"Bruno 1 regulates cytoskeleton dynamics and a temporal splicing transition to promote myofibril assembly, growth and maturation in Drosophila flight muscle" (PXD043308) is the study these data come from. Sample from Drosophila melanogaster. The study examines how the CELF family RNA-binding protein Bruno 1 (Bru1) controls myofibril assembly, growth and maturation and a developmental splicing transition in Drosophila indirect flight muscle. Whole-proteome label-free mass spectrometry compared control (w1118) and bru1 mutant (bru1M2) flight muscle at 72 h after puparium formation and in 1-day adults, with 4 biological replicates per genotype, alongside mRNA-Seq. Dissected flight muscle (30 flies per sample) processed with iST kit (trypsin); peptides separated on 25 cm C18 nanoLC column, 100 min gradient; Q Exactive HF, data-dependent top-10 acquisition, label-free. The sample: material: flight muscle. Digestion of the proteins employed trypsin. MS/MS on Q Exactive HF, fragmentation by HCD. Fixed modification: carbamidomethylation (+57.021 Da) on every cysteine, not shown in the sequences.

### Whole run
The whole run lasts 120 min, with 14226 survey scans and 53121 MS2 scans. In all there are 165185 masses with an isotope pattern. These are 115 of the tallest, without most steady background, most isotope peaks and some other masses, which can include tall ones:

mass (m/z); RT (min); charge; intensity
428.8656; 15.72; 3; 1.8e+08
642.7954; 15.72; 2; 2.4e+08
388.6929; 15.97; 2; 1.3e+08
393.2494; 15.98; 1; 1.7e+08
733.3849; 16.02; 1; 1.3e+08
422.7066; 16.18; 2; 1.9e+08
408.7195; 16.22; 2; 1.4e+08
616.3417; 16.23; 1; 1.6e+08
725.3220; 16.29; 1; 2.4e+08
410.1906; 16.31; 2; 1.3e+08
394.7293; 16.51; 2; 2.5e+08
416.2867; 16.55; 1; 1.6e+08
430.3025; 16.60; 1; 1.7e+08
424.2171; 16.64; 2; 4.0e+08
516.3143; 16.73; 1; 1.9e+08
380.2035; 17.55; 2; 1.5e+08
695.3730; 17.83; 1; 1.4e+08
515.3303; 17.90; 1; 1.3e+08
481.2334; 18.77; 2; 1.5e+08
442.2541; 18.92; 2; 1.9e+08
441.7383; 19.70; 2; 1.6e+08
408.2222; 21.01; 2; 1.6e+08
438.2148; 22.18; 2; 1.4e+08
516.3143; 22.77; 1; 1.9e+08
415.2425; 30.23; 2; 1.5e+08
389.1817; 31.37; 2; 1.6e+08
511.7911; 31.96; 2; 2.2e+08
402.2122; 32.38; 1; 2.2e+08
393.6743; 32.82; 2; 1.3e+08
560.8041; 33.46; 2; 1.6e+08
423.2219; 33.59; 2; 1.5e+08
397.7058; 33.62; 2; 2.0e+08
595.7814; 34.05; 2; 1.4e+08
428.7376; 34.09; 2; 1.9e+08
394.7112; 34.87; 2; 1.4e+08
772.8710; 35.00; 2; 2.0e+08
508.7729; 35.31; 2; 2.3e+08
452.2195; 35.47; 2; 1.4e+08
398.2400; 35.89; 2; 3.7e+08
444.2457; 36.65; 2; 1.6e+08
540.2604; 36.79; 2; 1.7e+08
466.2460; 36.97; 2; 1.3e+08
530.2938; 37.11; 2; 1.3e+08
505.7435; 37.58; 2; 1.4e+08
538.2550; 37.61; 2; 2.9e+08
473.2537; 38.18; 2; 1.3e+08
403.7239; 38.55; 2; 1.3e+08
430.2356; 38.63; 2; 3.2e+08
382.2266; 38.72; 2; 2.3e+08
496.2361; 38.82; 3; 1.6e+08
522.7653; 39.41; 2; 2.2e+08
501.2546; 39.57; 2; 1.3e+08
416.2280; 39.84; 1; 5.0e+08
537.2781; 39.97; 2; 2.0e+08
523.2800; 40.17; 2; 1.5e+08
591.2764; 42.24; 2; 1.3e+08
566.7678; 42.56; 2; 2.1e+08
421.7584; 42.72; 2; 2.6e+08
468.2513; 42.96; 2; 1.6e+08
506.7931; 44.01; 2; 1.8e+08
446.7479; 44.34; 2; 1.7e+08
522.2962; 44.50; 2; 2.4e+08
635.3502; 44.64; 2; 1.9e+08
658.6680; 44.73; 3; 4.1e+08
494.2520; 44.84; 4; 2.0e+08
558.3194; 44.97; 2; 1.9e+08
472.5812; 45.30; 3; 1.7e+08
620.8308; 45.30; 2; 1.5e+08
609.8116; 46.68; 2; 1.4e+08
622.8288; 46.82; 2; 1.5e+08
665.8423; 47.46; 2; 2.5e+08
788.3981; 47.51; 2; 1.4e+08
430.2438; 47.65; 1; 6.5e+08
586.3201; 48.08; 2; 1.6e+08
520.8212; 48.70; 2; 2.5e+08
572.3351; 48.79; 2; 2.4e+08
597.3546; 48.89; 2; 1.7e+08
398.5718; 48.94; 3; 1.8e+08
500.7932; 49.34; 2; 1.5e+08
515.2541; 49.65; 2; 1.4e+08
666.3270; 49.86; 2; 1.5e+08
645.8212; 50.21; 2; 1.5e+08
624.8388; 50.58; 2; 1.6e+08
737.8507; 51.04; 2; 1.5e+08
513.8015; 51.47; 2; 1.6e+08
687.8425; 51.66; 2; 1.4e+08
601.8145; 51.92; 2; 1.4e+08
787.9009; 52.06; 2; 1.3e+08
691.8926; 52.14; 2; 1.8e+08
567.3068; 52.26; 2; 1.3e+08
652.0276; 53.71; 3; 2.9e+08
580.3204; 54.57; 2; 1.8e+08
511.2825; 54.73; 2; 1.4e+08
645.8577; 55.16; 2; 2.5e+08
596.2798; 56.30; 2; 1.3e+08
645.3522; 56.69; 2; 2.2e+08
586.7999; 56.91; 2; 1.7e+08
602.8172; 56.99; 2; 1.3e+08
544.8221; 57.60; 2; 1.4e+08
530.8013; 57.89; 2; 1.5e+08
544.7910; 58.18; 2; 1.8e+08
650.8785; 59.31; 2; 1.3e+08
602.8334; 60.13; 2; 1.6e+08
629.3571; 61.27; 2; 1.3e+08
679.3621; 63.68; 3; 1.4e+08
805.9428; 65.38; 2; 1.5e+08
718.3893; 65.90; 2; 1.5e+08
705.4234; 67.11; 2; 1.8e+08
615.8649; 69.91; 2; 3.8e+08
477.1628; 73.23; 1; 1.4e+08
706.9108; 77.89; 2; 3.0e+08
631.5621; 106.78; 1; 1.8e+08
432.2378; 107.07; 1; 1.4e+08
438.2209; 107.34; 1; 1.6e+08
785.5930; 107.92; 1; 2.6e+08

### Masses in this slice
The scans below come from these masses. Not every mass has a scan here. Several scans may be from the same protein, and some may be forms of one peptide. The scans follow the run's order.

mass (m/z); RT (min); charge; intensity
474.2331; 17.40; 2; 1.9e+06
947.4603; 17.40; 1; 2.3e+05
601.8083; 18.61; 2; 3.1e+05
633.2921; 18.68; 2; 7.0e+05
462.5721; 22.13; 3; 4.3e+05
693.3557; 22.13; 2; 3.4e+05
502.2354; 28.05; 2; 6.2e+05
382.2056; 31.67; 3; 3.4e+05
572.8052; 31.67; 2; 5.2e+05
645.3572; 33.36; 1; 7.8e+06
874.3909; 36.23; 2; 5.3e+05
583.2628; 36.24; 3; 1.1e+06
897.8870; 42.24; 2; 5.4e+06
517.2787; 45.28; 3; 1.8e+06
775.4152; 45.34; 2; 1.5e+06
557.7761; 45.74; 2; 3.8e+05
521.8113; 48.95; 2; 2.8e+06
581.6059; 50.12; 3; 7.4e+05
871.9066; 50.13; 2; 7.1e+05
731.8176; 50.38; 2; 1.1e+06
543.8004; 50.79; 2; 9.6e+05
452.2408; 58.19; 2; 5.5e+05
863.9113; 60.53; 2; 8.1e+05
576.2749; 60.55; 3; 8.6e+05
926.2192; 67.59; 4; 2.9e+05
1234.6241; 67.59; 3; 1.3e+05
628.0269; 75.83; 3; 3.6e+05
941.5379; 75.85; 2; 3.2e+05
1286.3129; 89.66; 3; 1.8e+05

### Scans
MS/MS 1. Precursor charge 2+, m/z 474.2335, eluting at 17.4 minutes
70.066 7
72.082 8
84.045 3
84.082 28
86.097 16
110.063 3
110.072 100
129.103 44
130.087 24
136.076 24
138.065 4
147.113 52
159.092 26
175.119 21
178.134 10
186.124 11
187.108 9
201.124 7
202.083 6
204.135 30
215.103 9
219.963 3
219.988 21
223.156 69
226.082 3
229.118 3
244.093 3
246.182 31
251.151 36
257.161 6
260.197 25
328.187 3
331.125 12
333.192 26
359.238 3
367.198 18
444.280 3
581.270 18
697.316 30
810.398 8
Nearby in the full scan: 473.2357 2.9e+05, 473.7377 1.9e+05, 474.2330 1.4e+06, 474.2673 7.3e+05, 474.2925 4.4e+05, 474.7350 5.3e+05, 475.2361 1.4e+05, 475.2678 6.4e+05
Interpretation: HISNEYGK - confident
Peak identities:
  110.072 H immonium
  223.156 a2
  147.113 y1
  129.103 y1-H2O
  251.151 b2
  204.135 y2
  697.316 y6
  84.082 K-NH3 immonium
  136.076 Y immonium
  130.087 y1-NH3
  581.270 b5
  367.198 y3
  86.097 L/I immonium
  331.125 internal SNE
  186.124 y2-H2O
  187.108 y2-NH3
  810.398 y7
  201.124 internal IS
  202.083 internal SN
  84.045 E-H2O immonium
  244.093 internal NE
  226.082 internal NE-H2O

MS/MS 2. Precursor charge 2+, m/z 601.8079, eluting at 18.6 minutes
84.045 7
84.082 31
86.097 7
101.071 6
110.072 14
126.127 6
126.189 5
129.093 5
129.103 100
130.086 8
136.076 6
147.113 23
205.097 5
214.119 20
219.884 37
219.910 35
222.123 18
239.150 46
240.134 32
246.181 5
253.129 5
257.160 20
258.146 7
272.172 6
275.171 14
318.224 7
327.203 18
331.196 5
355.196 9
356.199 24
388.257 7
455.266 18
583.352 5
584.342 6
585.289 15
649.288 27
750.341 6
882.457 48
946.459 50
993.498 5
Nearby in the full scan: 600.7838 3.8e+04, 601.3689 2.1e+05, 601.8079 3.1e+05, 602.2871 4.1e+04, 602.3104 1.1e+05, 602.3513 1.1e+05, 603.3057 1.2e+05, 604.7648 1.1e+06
Interpretation: KQPVTPEEM[Oxidation]K - fairly confident
Peak identities:
  129.103 y1-H2O
  946.459 y8
  882.457 y8-CH4SO
  239.150 b2-H2O
  240.134 b2-NH3
  84.082 K-NH3 immonium
  649.288 y5
  147.113 y1
  257.160 b2
  585.289 y5-CH4SO
  130.086 y1-NH3
  84.045 E-H2O immonium
  101.071 Q immonium
  750.341 y6

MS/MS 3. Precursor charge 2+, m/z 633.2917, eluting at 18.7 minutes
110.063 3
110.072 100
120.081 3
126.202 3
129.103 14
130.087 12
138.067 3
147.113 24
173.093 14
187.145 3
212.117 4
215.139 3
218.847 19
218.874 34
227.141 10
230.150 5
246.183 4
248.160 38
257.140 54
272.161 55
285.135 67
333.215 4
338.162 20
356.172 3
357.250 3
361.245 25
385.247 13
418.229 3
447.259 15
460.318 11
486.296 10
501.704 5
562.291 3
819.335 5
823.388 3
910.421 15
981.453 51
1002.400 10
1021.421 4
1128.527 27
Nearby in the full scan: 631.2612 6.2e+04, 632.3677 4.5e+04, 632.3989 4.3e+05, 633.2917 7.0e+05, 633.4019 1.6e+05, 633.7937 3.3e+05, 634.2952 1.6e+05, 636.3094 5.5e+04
Interpretation: HFASSSSDNSVK - confident
Peak identities:
  110.072 H immonium
  285.135 b2
  257.140 a2
  981.453 y10
  1128.527 y11
  147.113 y1
  338.162 b3-H2O
  910.421 y9
  447.259 y4
  129.103 y1-H2O
  130.087 y1-NH3
  1002.400 b10-H2O
  501.704 b10-H2O++
  819.335 b8
  333.215 y3
  246.183 y2
  562.291 y5
  823.388 y8
  120.081 F immonium
  356.172 b3

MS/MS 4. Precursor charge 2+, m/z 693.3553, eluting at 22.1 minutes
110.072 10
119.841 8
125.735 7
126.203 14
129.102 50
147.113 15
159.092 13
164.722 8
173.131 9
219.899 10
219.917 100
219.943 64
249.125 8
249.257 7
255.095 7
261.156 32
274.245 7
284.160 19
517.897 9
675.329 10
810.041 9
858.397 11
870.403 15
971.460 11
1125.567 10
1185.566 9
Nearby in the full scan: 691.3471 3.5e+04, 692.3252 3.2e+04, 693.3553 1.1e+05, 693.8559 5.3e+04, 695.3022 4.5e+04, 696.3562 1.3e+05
Interpretation: ISTLTHQTQDNK - fairly confident
Peak identities:
  129.102 y1-H2O
  261.156 y2
  284.160 b3-H2O
  870.403 y7
  147.113 y1
  971.460 y8
  1125.567 b10
  110.072 H immonium
  1185.566 y10
  173.131 a2

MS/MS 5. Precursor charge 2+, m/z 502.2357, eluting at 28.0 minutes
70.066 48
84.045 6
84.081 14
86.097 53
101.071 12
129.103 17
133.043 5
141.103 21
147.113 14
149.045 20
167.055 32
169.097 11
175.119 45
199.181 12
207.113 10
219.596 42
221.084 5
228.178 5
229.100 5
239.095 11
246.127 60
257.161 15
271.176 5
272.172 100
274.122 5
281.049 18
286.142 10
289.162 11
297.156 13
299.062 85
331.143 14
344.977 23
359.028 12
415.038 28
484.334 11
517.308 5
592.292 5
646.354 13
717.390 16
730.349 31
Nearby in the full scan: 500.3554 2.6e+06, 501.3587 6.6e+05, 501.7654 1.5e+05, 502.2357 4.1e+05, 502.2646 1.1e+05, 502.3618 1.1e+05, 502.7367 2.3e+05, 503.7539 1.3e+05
Interpretation: CLGATNDPR - confident
Peak identities:
  272.172 y2
  246.127 a2
  86.097 L/I immonium
  70.066 P immonium
  175.119 y1
  730.349 y7
  331.143 b3
  133.043 a1
  274.122 b2

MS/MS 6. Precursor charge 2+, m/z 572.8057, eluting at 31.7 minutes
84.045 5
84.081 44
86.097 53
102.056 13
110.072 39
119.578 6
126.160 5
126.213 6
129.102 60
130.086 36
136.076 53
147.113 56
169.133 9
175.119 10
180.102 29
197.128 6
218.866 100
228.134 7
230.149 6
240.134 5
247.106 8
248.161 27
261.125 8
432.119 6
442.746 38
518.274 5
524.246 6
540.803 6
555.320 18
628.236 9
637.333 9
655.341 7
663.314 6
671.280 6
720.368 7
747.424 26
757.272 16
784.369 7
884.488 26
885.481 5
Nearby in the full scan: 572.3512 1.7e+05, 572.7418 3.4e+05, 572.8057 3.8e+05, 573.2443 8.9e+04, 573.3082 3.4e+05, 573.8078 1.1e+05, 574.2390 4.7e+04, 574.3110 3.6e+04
Interpretation: LM[Oxidation]HGSEIITK - confident
Peak identities:
  129.102 y1-H2O
  147.113 y1
  86.097 L/I immonium
  84.081 K-NH3 immonium
  110.072 H immonium
  442.746 y8++
  130.086 y1-NH3
  248.161 y2
  747.424 y7
  884.488 y8
  102.056 E immonium
  261.125 b2
  784.369 b7
  720.368 b7-CH4SO
  197.128 b2-CH4SO
  671.280 b6
  540.803 parent-CH4SO++
  230.149 y2-H2O
  84.045 E-H2O immonium

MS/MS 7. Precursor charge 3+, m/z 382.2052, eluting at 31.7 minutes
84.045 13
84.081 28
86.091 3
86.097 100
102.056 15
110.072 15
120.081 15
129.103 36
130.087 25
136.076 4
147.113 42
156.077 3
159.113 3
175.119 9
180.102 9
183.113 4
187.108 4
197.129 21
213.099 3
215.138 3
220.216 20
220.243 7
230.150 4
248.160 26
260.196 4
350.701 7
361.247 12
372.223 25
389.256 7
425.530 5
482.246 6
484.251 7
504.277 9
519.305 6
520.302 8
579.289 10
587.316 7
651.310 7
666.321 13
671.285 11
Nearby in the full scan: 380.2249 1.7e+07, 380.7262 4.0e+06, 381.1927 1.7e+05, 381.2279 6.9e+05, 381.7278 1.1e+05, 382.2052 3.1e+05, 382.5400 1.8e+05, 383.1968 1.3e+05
The same neutral mass as scan 6, at another charge and at about the same time. Shared peaks include scan 6's b6, y1 and y2.
Interpretation: LM[Oxidation]HGSEIITK - fairly confident
Peak identities:
  86.097 L/I immonium
  147.113 y1
  129.103 y1-H2O
  84.081 K-NH3 immonium
  248.160 y2
  130.087 y1-NH3
  197.129 b2-CH4SO
  110.072 H immonium
  102.056 E immonium
  84.045 E-H2O immonium
  361.247 y3
  671.285 b6
  230.150 y2-H2O
  215.138 internal IT

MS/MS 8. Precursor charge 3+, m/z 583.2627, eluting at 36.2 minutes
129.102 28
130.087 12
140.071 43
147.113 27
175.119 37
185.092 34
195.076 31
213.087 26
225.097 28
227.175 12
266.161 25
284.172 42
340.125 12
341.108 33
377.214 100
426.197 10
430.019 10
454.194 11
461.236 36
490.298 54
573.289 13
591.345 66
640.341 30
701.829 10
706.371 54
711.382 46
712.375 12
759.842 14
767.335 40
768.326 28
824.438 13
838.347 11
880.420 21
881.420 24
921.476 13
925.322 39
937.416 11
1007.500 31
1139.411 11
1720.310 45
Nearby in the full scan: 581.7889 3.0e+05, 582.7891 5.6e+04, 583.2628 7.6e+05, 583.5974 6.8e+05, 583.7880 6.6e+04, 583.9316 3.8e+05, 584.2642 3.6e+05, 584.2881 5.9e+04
Interpretation: ETDGNSHSDVDTLTTR - fairly confident
Peak identities:
  377.214 y3
  591.345 y5
  490.298 y4
  706.371 y6
  925.322 b9-H2O
  175.119 y1
  1007.500 y9
  213.087 b2-H2O
  340.125 internal HSD
  701.829 y13++

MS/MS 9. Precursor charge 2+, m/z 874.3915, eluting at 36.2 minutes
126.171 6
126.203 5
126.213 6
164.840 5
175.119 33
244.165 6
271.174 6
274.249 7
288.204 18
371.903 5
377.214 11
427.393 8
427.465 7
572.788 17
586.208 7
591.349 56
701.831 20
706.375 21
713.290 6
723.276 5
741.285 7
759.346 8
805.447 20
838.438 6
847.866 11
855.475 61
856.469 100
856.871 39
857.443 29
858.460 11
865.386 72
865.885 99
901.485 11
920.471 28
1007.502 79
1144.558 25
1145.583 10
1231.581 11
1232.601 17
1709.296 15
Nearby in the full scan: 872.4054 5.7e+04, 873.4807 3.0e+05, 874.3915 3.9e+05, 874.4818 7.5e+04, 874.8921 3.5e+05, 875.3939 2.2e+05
The same neutral mass as scan 8, at another charge and at about the same time. Shared peaks include scan 8's y1, y3, y5, y6, y9 and y13++.
Interpretation: ETDGNSHSDVDTLTTR - confident
Peak identities:
  865.885 parent-NH3++
  1007.502 y9
  865.386 parent-H2O++
  591.349 y5
  175.119 y1
  920.471 y8
  1144.558 y10
  706.375 y6
  805.447 y7
  701.831 y13++
  572.788 y10++
  377.214 y3
  1231.581 y11
  759.346 y14++
  586.208 b6-H2O
  741.285 b7
  713.290 a7
  723.276 b7-H2O

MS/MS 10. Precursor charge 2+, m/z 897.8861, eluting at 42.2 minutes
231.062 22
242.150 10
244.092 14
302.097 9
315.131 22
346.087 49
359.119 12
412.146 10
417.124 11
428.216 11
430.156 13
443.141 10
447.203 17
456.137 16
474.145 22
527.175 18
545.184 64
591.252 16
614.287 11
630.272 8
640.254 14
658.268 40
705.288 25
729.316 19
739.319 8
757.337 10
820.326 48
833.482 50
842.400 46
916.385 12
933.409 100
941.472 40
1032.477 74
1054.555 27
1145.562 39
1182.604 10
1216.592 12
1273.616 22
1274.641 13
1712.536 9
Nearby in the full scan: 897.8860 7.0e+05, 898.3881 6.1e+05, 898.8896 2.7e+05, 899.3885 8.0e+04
Interpretation: unknown

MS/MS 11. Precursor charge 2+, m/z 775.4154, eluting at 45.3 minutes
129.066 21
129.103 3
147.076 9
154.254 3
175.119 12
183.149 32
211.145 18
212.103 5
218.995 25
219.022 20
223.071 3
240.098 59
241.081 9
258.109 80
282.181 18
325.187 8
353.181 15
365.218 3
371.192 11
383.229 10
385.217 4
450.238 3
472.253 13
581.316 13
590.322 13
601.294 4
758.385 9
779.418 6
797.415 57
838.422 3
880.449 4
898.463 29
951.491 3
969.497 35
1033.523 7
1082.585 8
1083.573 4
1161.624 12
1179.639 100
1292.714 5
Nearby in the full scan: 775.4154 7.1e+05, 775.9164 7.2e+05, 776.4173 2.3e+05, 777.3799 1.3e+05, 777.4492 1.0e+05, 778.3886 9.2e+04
Interpretation: EQLPLATPVESHTK - confident
Peak identities:
  1179.639 y11
  258.109 b2
  240.098 b2-H2O
  797.415 y7
  969.497 y9
  183.149 internal LP-CO
  898.463 y8
  211.145 internal LP
  282.181 internal PLA
  353.181 b3-H2O
  472.253 y4
  590.322 y11++
  581.316 y11-H2O++
  1161.624 y11-H2O
  371.192 b3
  383.229 internal PLAT
  241.081 b2-NH3
  1082.585 y10
  1292.714 y12
  880.449 y8-H2O
  385.217 y3
  601.294 y5
  951.491 y9-H2O
  450.238 b4-H2O
  129.103 y1-H2O

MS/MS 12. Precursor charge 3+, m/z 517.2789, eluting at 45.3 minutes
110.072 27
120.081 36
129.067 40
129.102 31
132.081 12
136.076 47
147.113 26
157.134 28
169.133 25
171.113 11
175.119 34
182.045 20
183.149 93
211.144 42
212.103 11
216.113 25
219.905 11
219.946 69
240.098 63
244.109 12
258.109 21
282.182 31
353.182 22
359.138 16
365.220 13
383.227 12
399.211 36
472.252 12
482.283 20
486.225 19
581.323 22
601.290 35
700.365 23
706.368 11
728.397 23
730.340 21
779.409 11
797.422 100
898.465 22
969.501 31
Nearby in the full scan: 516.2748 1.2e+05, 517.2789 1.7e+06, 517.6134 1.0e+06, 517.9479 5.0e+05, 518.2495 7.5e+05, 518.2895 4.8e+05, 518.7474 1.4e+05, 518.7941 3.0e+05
The same neutral mass as scan 11, at another charge and at about the same time. Shared peaks include scan 11's b2, y4, y5, y7, y8 and y9.
Interpretation: EQLPLATPVESHTK - confident
Peak identities:
  797.422 y7
  240.098 b2-H2O
  399.211 y7++
  601.290 y5
  129.102 y1-H2O
  282.182 internal PLA
  969.501 y9
  110.072 H immonium
  147.113 y1
  700.365 y6
  898.465 y8
  353.182 b3-H2O
  581.323 b5
  258.109 b2
  472.252 y4
  383.227 internal PLAT
  779.409 y7-H2O

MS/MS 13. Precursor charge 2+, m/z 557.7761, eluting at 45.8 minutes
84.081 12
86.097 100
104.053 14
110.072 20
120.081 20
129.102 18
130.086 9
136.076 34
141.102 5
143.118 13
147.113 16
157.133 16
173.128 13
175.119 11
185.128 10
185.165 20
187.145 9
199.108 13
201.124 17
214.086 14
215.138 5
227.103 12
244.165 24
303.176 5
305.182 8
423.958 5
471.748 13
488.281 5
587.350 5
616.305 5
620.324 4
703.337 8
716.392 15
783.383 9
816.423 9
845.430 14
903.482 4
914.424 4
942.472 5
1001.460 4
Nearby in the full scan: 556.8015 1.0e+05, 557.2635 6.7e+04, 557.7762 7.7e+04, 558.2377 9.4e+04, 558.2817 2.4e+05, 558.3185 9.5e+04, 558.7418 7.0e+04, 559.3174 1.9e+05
Interpretation: ISMYSVETGK - confident
Peak identities:
  86.097 L/I immonium
  136.076 Y immonium
  129.102 y1-H2O
  201.124 b2
  147.113 y1
  104.053 M immonium
  173.128 a2
  84.081 K-NH3 immonium
  130.086 y1-NH3
  783.383 y7
  305.182 y3
  620.324 y6
  914.424 y8
  1001.460 y9

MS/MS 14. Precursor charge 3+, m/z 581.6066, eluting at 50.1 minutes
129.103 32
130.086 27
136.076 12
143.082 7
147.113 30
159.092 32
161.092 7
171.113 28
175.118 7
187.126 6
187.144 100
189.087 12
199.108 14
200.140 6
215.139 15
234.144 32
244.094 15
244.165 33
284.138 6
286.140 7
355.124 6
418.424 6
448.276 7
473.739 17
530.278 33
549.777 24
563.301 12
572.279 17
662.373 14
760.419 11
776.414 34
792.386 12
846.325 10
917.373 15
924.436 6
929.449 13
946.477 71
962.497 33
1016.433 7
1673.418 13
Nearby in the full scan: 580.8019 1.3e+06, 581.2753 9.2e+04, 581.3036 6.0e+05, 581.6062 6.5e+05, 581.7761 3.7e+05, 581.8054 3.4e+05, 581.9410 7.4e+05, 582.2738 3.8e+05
Interpretation: STLGDLYHYM[Oxidation]GSSAPK - tentative
Peak identities:
  244.165 y2
  129.103 y1-H2O
  147.113 y1
  130.086 y1-NH3
  929.449 y9-CH4SO
  792.386 y8-CH4SO
  136.076 Y immonium
  189.087 b2
  161.092 a2

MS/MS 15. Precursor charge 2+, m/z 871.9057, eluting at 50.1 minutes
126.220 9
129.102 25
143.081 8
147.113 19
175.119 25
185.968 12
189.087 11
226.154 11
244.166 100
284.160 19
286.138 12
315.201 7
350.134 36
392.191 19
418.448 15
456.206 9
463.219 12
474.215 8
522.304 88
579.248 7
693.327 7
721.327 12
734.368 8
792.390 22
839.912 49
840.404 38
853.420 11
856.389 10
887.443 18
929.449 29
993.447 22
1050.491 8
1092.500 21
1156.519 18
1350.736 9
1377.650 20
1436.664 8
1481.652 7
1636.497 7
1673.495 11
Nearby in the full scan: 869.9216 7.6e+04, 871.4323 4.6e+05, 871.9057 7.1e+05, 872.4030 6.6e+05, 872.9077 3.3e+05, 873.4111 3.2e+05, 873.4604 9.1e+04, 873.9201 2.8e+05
Interpretation: STLGDLYHYM[Oxidation]GSSAPK - confident
Peak identities:
  244.166 y2
  839.912 parent-CH4SO++
  929.449 y9-CH4SO
  129.102 y1-H2O
  993.447 y9
  792.390 y8-CH4SO
  1377.650 y13-CH4SO
  147.113 y1
  284.160 b3-H2O
  1156.519 y10
  286.138 internal LGD
  721.327 y13++
  189.087 b2
  226.154 y2-H2O
  856.389 y8
  456.206 b5-H2O
  1050.491 b9
  474.215 b5
  693.327 y7
  1481.652 b14-H2O
  315.201 y3

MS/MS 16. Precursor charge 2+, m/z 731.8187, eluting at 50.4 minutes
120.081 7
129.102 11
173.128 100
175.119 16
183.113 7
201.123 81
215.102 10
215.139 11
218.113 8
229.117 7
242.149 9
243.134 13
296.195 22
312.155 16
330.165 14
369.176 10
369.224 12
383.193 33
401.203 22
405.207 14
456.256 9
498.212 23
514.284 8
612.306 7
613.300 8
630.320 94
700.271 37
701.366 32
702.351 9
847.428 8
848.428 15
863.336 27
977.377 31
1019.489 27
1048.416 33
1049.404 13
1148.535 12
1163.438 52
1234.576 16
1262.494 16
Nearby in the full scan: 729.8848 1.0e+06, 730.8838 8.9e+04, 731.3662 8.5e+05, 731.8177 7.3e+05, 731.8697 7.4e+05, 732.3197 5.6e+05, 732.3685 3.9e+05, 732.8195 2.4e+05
Interpretation: SLVDANYSDYCR - confident
Peak identities:
  173.128 a2
  201.123 b2
  1163.438 y9
  700.271 y5
  1048.416 y8
  977.377 y7
  863.336 y6
  498.212 y3
  175.119 y1
  215.102 internal VD
  183.113 b2-H2O
Apparently also in the isolation window: LSLEGNFAPQSGNK, charge 2, m/z 731.37; its peaks: y4 405.207, y6 630.320, y8 848.428, y10 1019.489, y11 1148.535

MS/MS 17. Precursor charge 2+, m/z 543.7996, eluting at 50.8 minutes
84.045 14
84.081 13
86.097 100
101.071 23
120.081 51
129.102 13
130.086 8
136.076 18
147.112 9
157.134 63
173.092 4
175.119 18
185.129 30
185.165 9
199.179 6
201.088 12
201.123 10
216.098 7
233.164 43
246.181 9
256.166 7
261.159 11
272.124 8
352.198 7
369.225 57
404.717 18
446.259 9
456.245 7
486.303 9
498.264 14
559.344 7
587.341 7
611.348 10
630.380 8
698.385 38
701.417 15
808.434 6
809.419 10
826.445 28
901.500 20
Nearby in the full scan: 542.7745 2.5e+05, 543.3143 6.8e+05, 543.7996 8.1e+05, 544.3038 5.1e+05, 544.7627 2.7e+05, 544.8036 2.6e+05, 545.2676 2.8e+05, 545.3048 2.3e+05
Interpretation: FLQSLEPPR - confident
Peak identities:
  86.097 L/I immonium
  369.225 y3
  120.081 F immonium
  233.164 a2
  698.385 y6
  826.445 y7
  101.071 Q immonium
  404.717 y7-H2O++
  175.119 y1
  84.045 E-H2O immonium
  498.264 y4
  261.159 b2
  611.348 y5
  809.419 y7-NH3
  201.123 internal SL
  216.098 internal QS
  352.198 y3-NH3
  808.434 y7-H2O
Apparently also in the isolation window: AIAEAALAEVK, charge 2, m/z 543.31; its peaks: y1 147.112, b2 185.129, y2 246.181, b3 256.166, y4 446.259, b5 456.245, y5 559.344, y6 630.380, y7 701.417, y9 901.500

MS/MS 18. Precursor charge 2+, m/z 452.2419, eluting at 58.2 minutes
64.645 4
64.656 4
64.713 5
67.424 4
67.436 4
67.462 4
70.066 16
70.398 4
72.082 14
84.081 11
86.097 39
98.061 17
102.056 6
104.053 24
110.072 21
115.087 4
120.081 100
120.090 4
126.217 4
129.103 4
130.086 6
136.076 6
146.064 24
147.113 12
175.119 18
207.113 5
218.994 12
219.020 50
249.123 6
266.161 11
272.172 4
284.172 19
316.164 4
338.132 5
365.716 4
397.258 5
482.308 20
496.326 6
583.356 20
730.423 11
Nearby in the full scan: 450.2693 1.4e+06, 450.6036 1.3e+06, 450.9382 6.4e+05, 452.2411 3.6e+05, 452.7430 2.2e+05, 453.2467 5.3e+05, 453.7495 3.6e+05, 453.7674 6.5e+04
Interpretation: [Acetyl]-MFSVLHK - confident
Peak identities:
  120.081 F immonium
  86.097 L/I immonium
  104.053 M immonium
  146.064 a1
  110.072 H immonium
  583.356 y5
  284.172 y2
  72.082 V immonium
  147.113 y1
  266.161 y2-H2O
  84.081 K-NH3 immonium
  730.423 y6
  496.326 y4
  130.086 y1-NH3
  397.258 y3
  129.103 y1-H2O
  365.716 y6++

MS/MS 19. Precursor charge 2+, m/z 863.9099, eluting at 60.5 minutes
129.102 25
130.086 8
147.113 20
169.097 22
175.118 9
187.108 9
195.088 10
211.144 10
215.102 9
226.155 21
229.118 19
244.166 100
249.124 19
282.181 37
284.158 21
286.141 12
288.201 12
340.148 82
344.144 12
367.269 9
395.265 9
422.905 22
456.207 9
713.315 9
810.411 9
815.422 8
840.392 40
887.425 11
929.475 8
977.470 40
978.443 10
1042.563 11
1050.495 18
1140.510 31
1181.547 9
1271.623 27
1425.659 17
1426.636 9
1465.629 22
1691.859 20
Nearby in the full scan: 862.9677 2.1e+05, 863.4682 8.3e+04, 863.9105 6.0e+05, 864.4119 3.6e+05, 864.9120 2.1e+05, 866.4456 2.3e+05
Against scan 15, this peptide measures about 15.99 Da lighter. Shared peaks include that scan's b9, y1 and y2. Moved by the same mass, divided by the ion's charge: that scan's y8 to 840.392, y9 to 977.470, y10 to 1140.510, y13++ to 713.315.
Interpretation: STLGDLYHYMGSSAPK - confident
Peak identities:
  244.166 y2
  977.470 y9
  840.392 y8
  1140.510 y10
  129.102 y1-H2O
  1465.629 b14-H2O
  169.097 internal AP
  226.155 y2-H2O
  284.158 b3-H2O
  147.113 y1
  229.118 internal DL
  1050.495 b9
  1425.659 y13
  286.141 internal LGD
  887.425 b8
  1181.547 b10
  456.207 b5-H2O
  713.315 y13++
  130.086 y1-NH3

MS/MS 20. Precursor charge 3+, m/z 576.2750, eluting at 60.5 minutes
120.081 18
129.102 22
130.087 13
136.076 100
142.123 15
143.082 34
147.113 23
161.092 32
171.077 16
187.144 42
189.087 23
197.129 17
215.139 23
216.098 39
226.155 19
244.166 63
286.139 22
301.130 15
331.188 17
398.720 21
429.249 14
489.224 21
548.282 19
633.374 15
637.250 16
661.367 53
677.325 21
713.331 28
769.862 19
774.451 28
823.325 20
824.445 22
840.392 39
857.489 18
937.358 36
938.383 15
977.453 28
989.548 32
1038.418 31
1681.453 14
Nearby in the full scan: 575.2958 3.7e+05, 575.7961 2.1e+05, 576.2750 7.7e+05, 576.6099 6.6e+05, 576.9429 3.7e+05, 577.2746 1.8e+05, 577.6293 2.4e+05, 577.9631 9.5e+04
The same neutral mass as scan 19, in a different charge state and at about the same time. The peaks in common include that scan's y1, y2, y8, y9 and y13++.
Interpretation: STLGDLYHYMGSSAPK - fairly confident
Peak identities:
  136.076 Y immonium
  244.166 y2
  840.392 y8
  161.092 a2
  977.453 y9
  713.331 y13++
  189.087 b2
  147.113 y1
  286.139 internal LGD
  129.102 y1-H2O
  489.224 y9++
  677.325 y7
  769.862 y14++
  226.155 y2-H2O
  171.077 b2-H2O
  130.087 y1-NH3

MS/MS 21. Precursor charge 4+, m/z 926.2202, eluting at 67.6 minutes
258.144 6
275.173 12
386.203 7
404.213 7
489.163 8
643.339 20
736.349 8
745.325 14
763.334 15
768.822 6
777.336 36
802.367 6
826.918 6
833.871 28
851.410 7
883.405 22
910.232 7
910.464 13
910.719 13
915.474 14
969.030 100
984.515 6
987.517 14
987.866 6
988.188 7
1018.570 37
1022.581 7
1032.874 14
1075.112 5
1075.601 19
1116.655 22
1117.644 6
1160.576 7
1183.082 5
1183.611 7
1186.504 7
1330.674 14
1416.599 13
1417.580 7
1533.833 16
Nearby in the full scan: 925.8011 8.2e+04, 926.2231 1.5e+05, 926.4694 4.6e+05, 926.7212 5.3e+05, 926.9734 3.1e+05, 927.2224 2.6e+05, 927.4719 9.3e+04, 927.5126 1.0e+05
Interpretation: [Acetyl]-M[Oxidation]DTTVHSAGIDETHLVPMSVIQRPIPSVLDEQK - fairly confident
Peak identities:
  969.030 y17++
  1018.570 y18++
  777.336 b14++
  833.871 b15++
  883.405 b16++
  1032.874 y28+++
  915.474 y8
  1416.599 b13
  275.173 y2
  489.163 b4-H2O
  404.213 y3
  386.203 y3-H2O
  1186.504 b11
  258.144 y2-NH3
  1075.112 y19++

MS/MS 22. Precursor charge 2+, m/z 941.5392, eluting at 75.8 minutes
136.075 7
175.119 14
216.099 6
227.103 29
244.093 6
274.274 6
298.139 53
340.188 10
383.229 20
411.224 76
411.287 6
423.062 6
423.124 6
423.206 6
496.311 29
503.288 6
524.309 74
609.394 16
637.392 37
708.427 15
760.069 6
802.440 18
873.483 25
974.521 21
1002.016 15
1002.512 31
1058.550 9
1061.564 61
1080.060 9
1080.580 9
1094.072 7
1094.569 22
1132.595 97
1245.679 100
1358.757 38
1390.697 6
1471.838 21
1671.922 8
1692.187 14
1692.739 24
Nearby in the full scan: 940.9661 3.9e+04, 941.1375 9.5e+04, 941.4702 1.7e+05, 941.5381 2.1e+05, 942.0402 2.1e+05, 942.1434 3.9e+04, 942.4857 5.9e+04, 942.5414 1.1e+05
Interpretation: IPEALIIASTAGIETLNR - confident
Peak identities:
  1245.679 y12
  1132.595 y11
  411.224 b4
  524.309 b5
  1061.564 y10
  298.139 internal PEA
  1358.757 y13
  637.392 b6
  227.103 internal PE
  496.311 a5
  873.483 y8
  1471.838 y14
  974.521 y9
  383.229 a4
  802.440 y7
  609.394 a6
  175.119 y1
  340.188 b3
  1671.922 y16
  503.288 y4

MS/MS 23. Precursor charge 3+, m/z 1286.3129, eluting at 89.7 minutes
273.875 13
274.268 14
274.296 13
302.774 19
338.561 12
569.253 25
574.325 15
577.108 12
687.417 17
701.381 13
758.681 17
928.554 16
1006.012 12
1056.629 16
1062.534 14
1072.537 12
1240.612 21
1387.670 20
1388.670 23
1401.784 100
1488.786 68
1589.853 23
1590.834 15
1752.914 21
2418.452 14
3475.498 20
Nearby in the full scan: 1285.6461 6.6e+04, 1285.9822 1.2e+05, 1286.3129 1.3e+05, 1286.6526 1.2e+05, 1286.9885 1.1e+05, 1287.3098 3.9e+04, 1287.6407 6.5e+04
Interpretation: LIHNINYWADFPIDQDFYTSPTFQQILNATLR isolated at M+2 - fairly confident
Peak identities:
  1401.784 y12
  569.253 internal PIDQD
  1388.670 b11 iso1
  1589.853 y14
  1752.914 y15
  1240.612 b10
  1387.670 b11
  687.417 y6
  1056.629 y9
  928.554 y8
  574.325 y5

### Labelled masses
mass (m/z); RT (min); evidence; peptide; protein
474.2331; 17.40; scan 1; HISNEYGK; mRpL45
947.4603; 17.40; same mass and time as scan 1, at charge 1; HISNEYGK; mRpL45
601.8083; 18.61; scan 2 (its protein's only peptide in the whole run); KQPVTPEEM[Oxidation]K; Cytochrome c oxidase assembly protein COX16 homolog, mitochondrial (Q29QH7) (rests on one peptide)
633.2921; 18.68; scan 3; HFASSSSDNSVK; Ski8
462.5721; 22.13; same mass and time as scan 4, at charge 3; ISTLTHQTQDNK; Sec31
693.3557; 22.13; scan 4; ISTLTHQTQDNK; Sec31
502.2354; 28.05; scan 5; CLGATNDPR; Sec31
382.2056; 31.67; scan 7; LM[Oxidation]HGSEIITK; mRpL45
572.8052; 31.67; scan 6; LM[Oxidation]HGSEIITK; mRpL45
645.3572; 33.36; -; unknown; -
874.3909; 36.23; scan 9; ETDGNSHSDVDTLTTR; Sec31
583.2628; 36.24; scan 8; ETDGNSHSDVDTLTTR; Sec31
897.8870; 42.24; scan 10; unknown; -
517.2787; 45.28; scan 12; EQLPLATPVESHTK; mRpL45
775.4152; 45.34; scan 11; EQLPLATPVESHTK; mRpL45
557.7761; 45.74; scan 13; ISMYSVETGK; Ski8
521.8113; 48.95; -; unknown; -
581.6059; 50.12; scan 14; STLGDLYHYM[Oxidation]GSSAPK (uncertain); Srx, if the peptide is right
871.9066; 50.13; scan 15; STLGDLYHYM[Oxidation]GSSAPK; Srx
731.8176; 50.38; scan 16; SLVDANYSDYCR; Sec31
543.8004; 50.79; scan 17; FLQSLEPPR; mRpL45
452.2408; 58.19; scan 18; [Acetyl]-MFSVLHK; Ski8
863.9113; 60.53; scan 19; STLGDLYHYMGSSAPK; Srx
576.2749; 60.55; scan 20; STLGDLYHYMGSSAPK; Srx
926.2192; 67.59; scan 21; [Acetyl]-M[Oxidation]DTTVHSAGIDETHLVPMSVIQRPIPSVLDEQK; Srx
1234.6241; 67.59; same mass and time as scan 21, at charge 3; [Acetyl]-M[Oxidation]DTTVHSAGIDETHLVPMSVIQRPIPSVLDEQK; Srx
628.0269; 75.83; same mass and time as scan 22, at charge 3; IPEALIIASTAGIETLNR; Sec31
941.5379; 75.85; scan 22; IPEALIIASTAGIETLNR; Sec31
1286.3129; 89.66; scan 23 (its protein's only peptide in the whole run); LIHNINYWADFPIDQDFYTSPTFQQILNATLR isolated at M+2; Sgsh (rests on one peptide)

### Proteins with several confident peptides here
- Scans 1, 6, 7, 11, 12 and 17: 4 peptides of Large ribosomal subunit protein mL45 (mRpL45, Q9VCX3). These scans cover residues 216-224, 262-271, 282-289 and 343-356 of its 361 residues.
- Scans 3, 13 and 18: 3 peptides of Uncharacterized protein (Ski8, Q9XZ19). These scans cover residues 1-7, 151-160 and 268-279 of its 331 residues.
- Scans 4, 5, 8, 9, 16 and 22: 5 peptides of Protein transport protein Sec31A (Sec31, A1Z7J6). These scans cover residues 423-434, 485-512, 568-585 and 1148-1156 of its 1241 residues.
- Scans 15, 19, 20 and 21: 2 peptides of Sulfiredoxin (Srx, Q9VX10). These scans cover residues 51-83 and 144-159 of its 162 residues. Scan 14 may belong here too.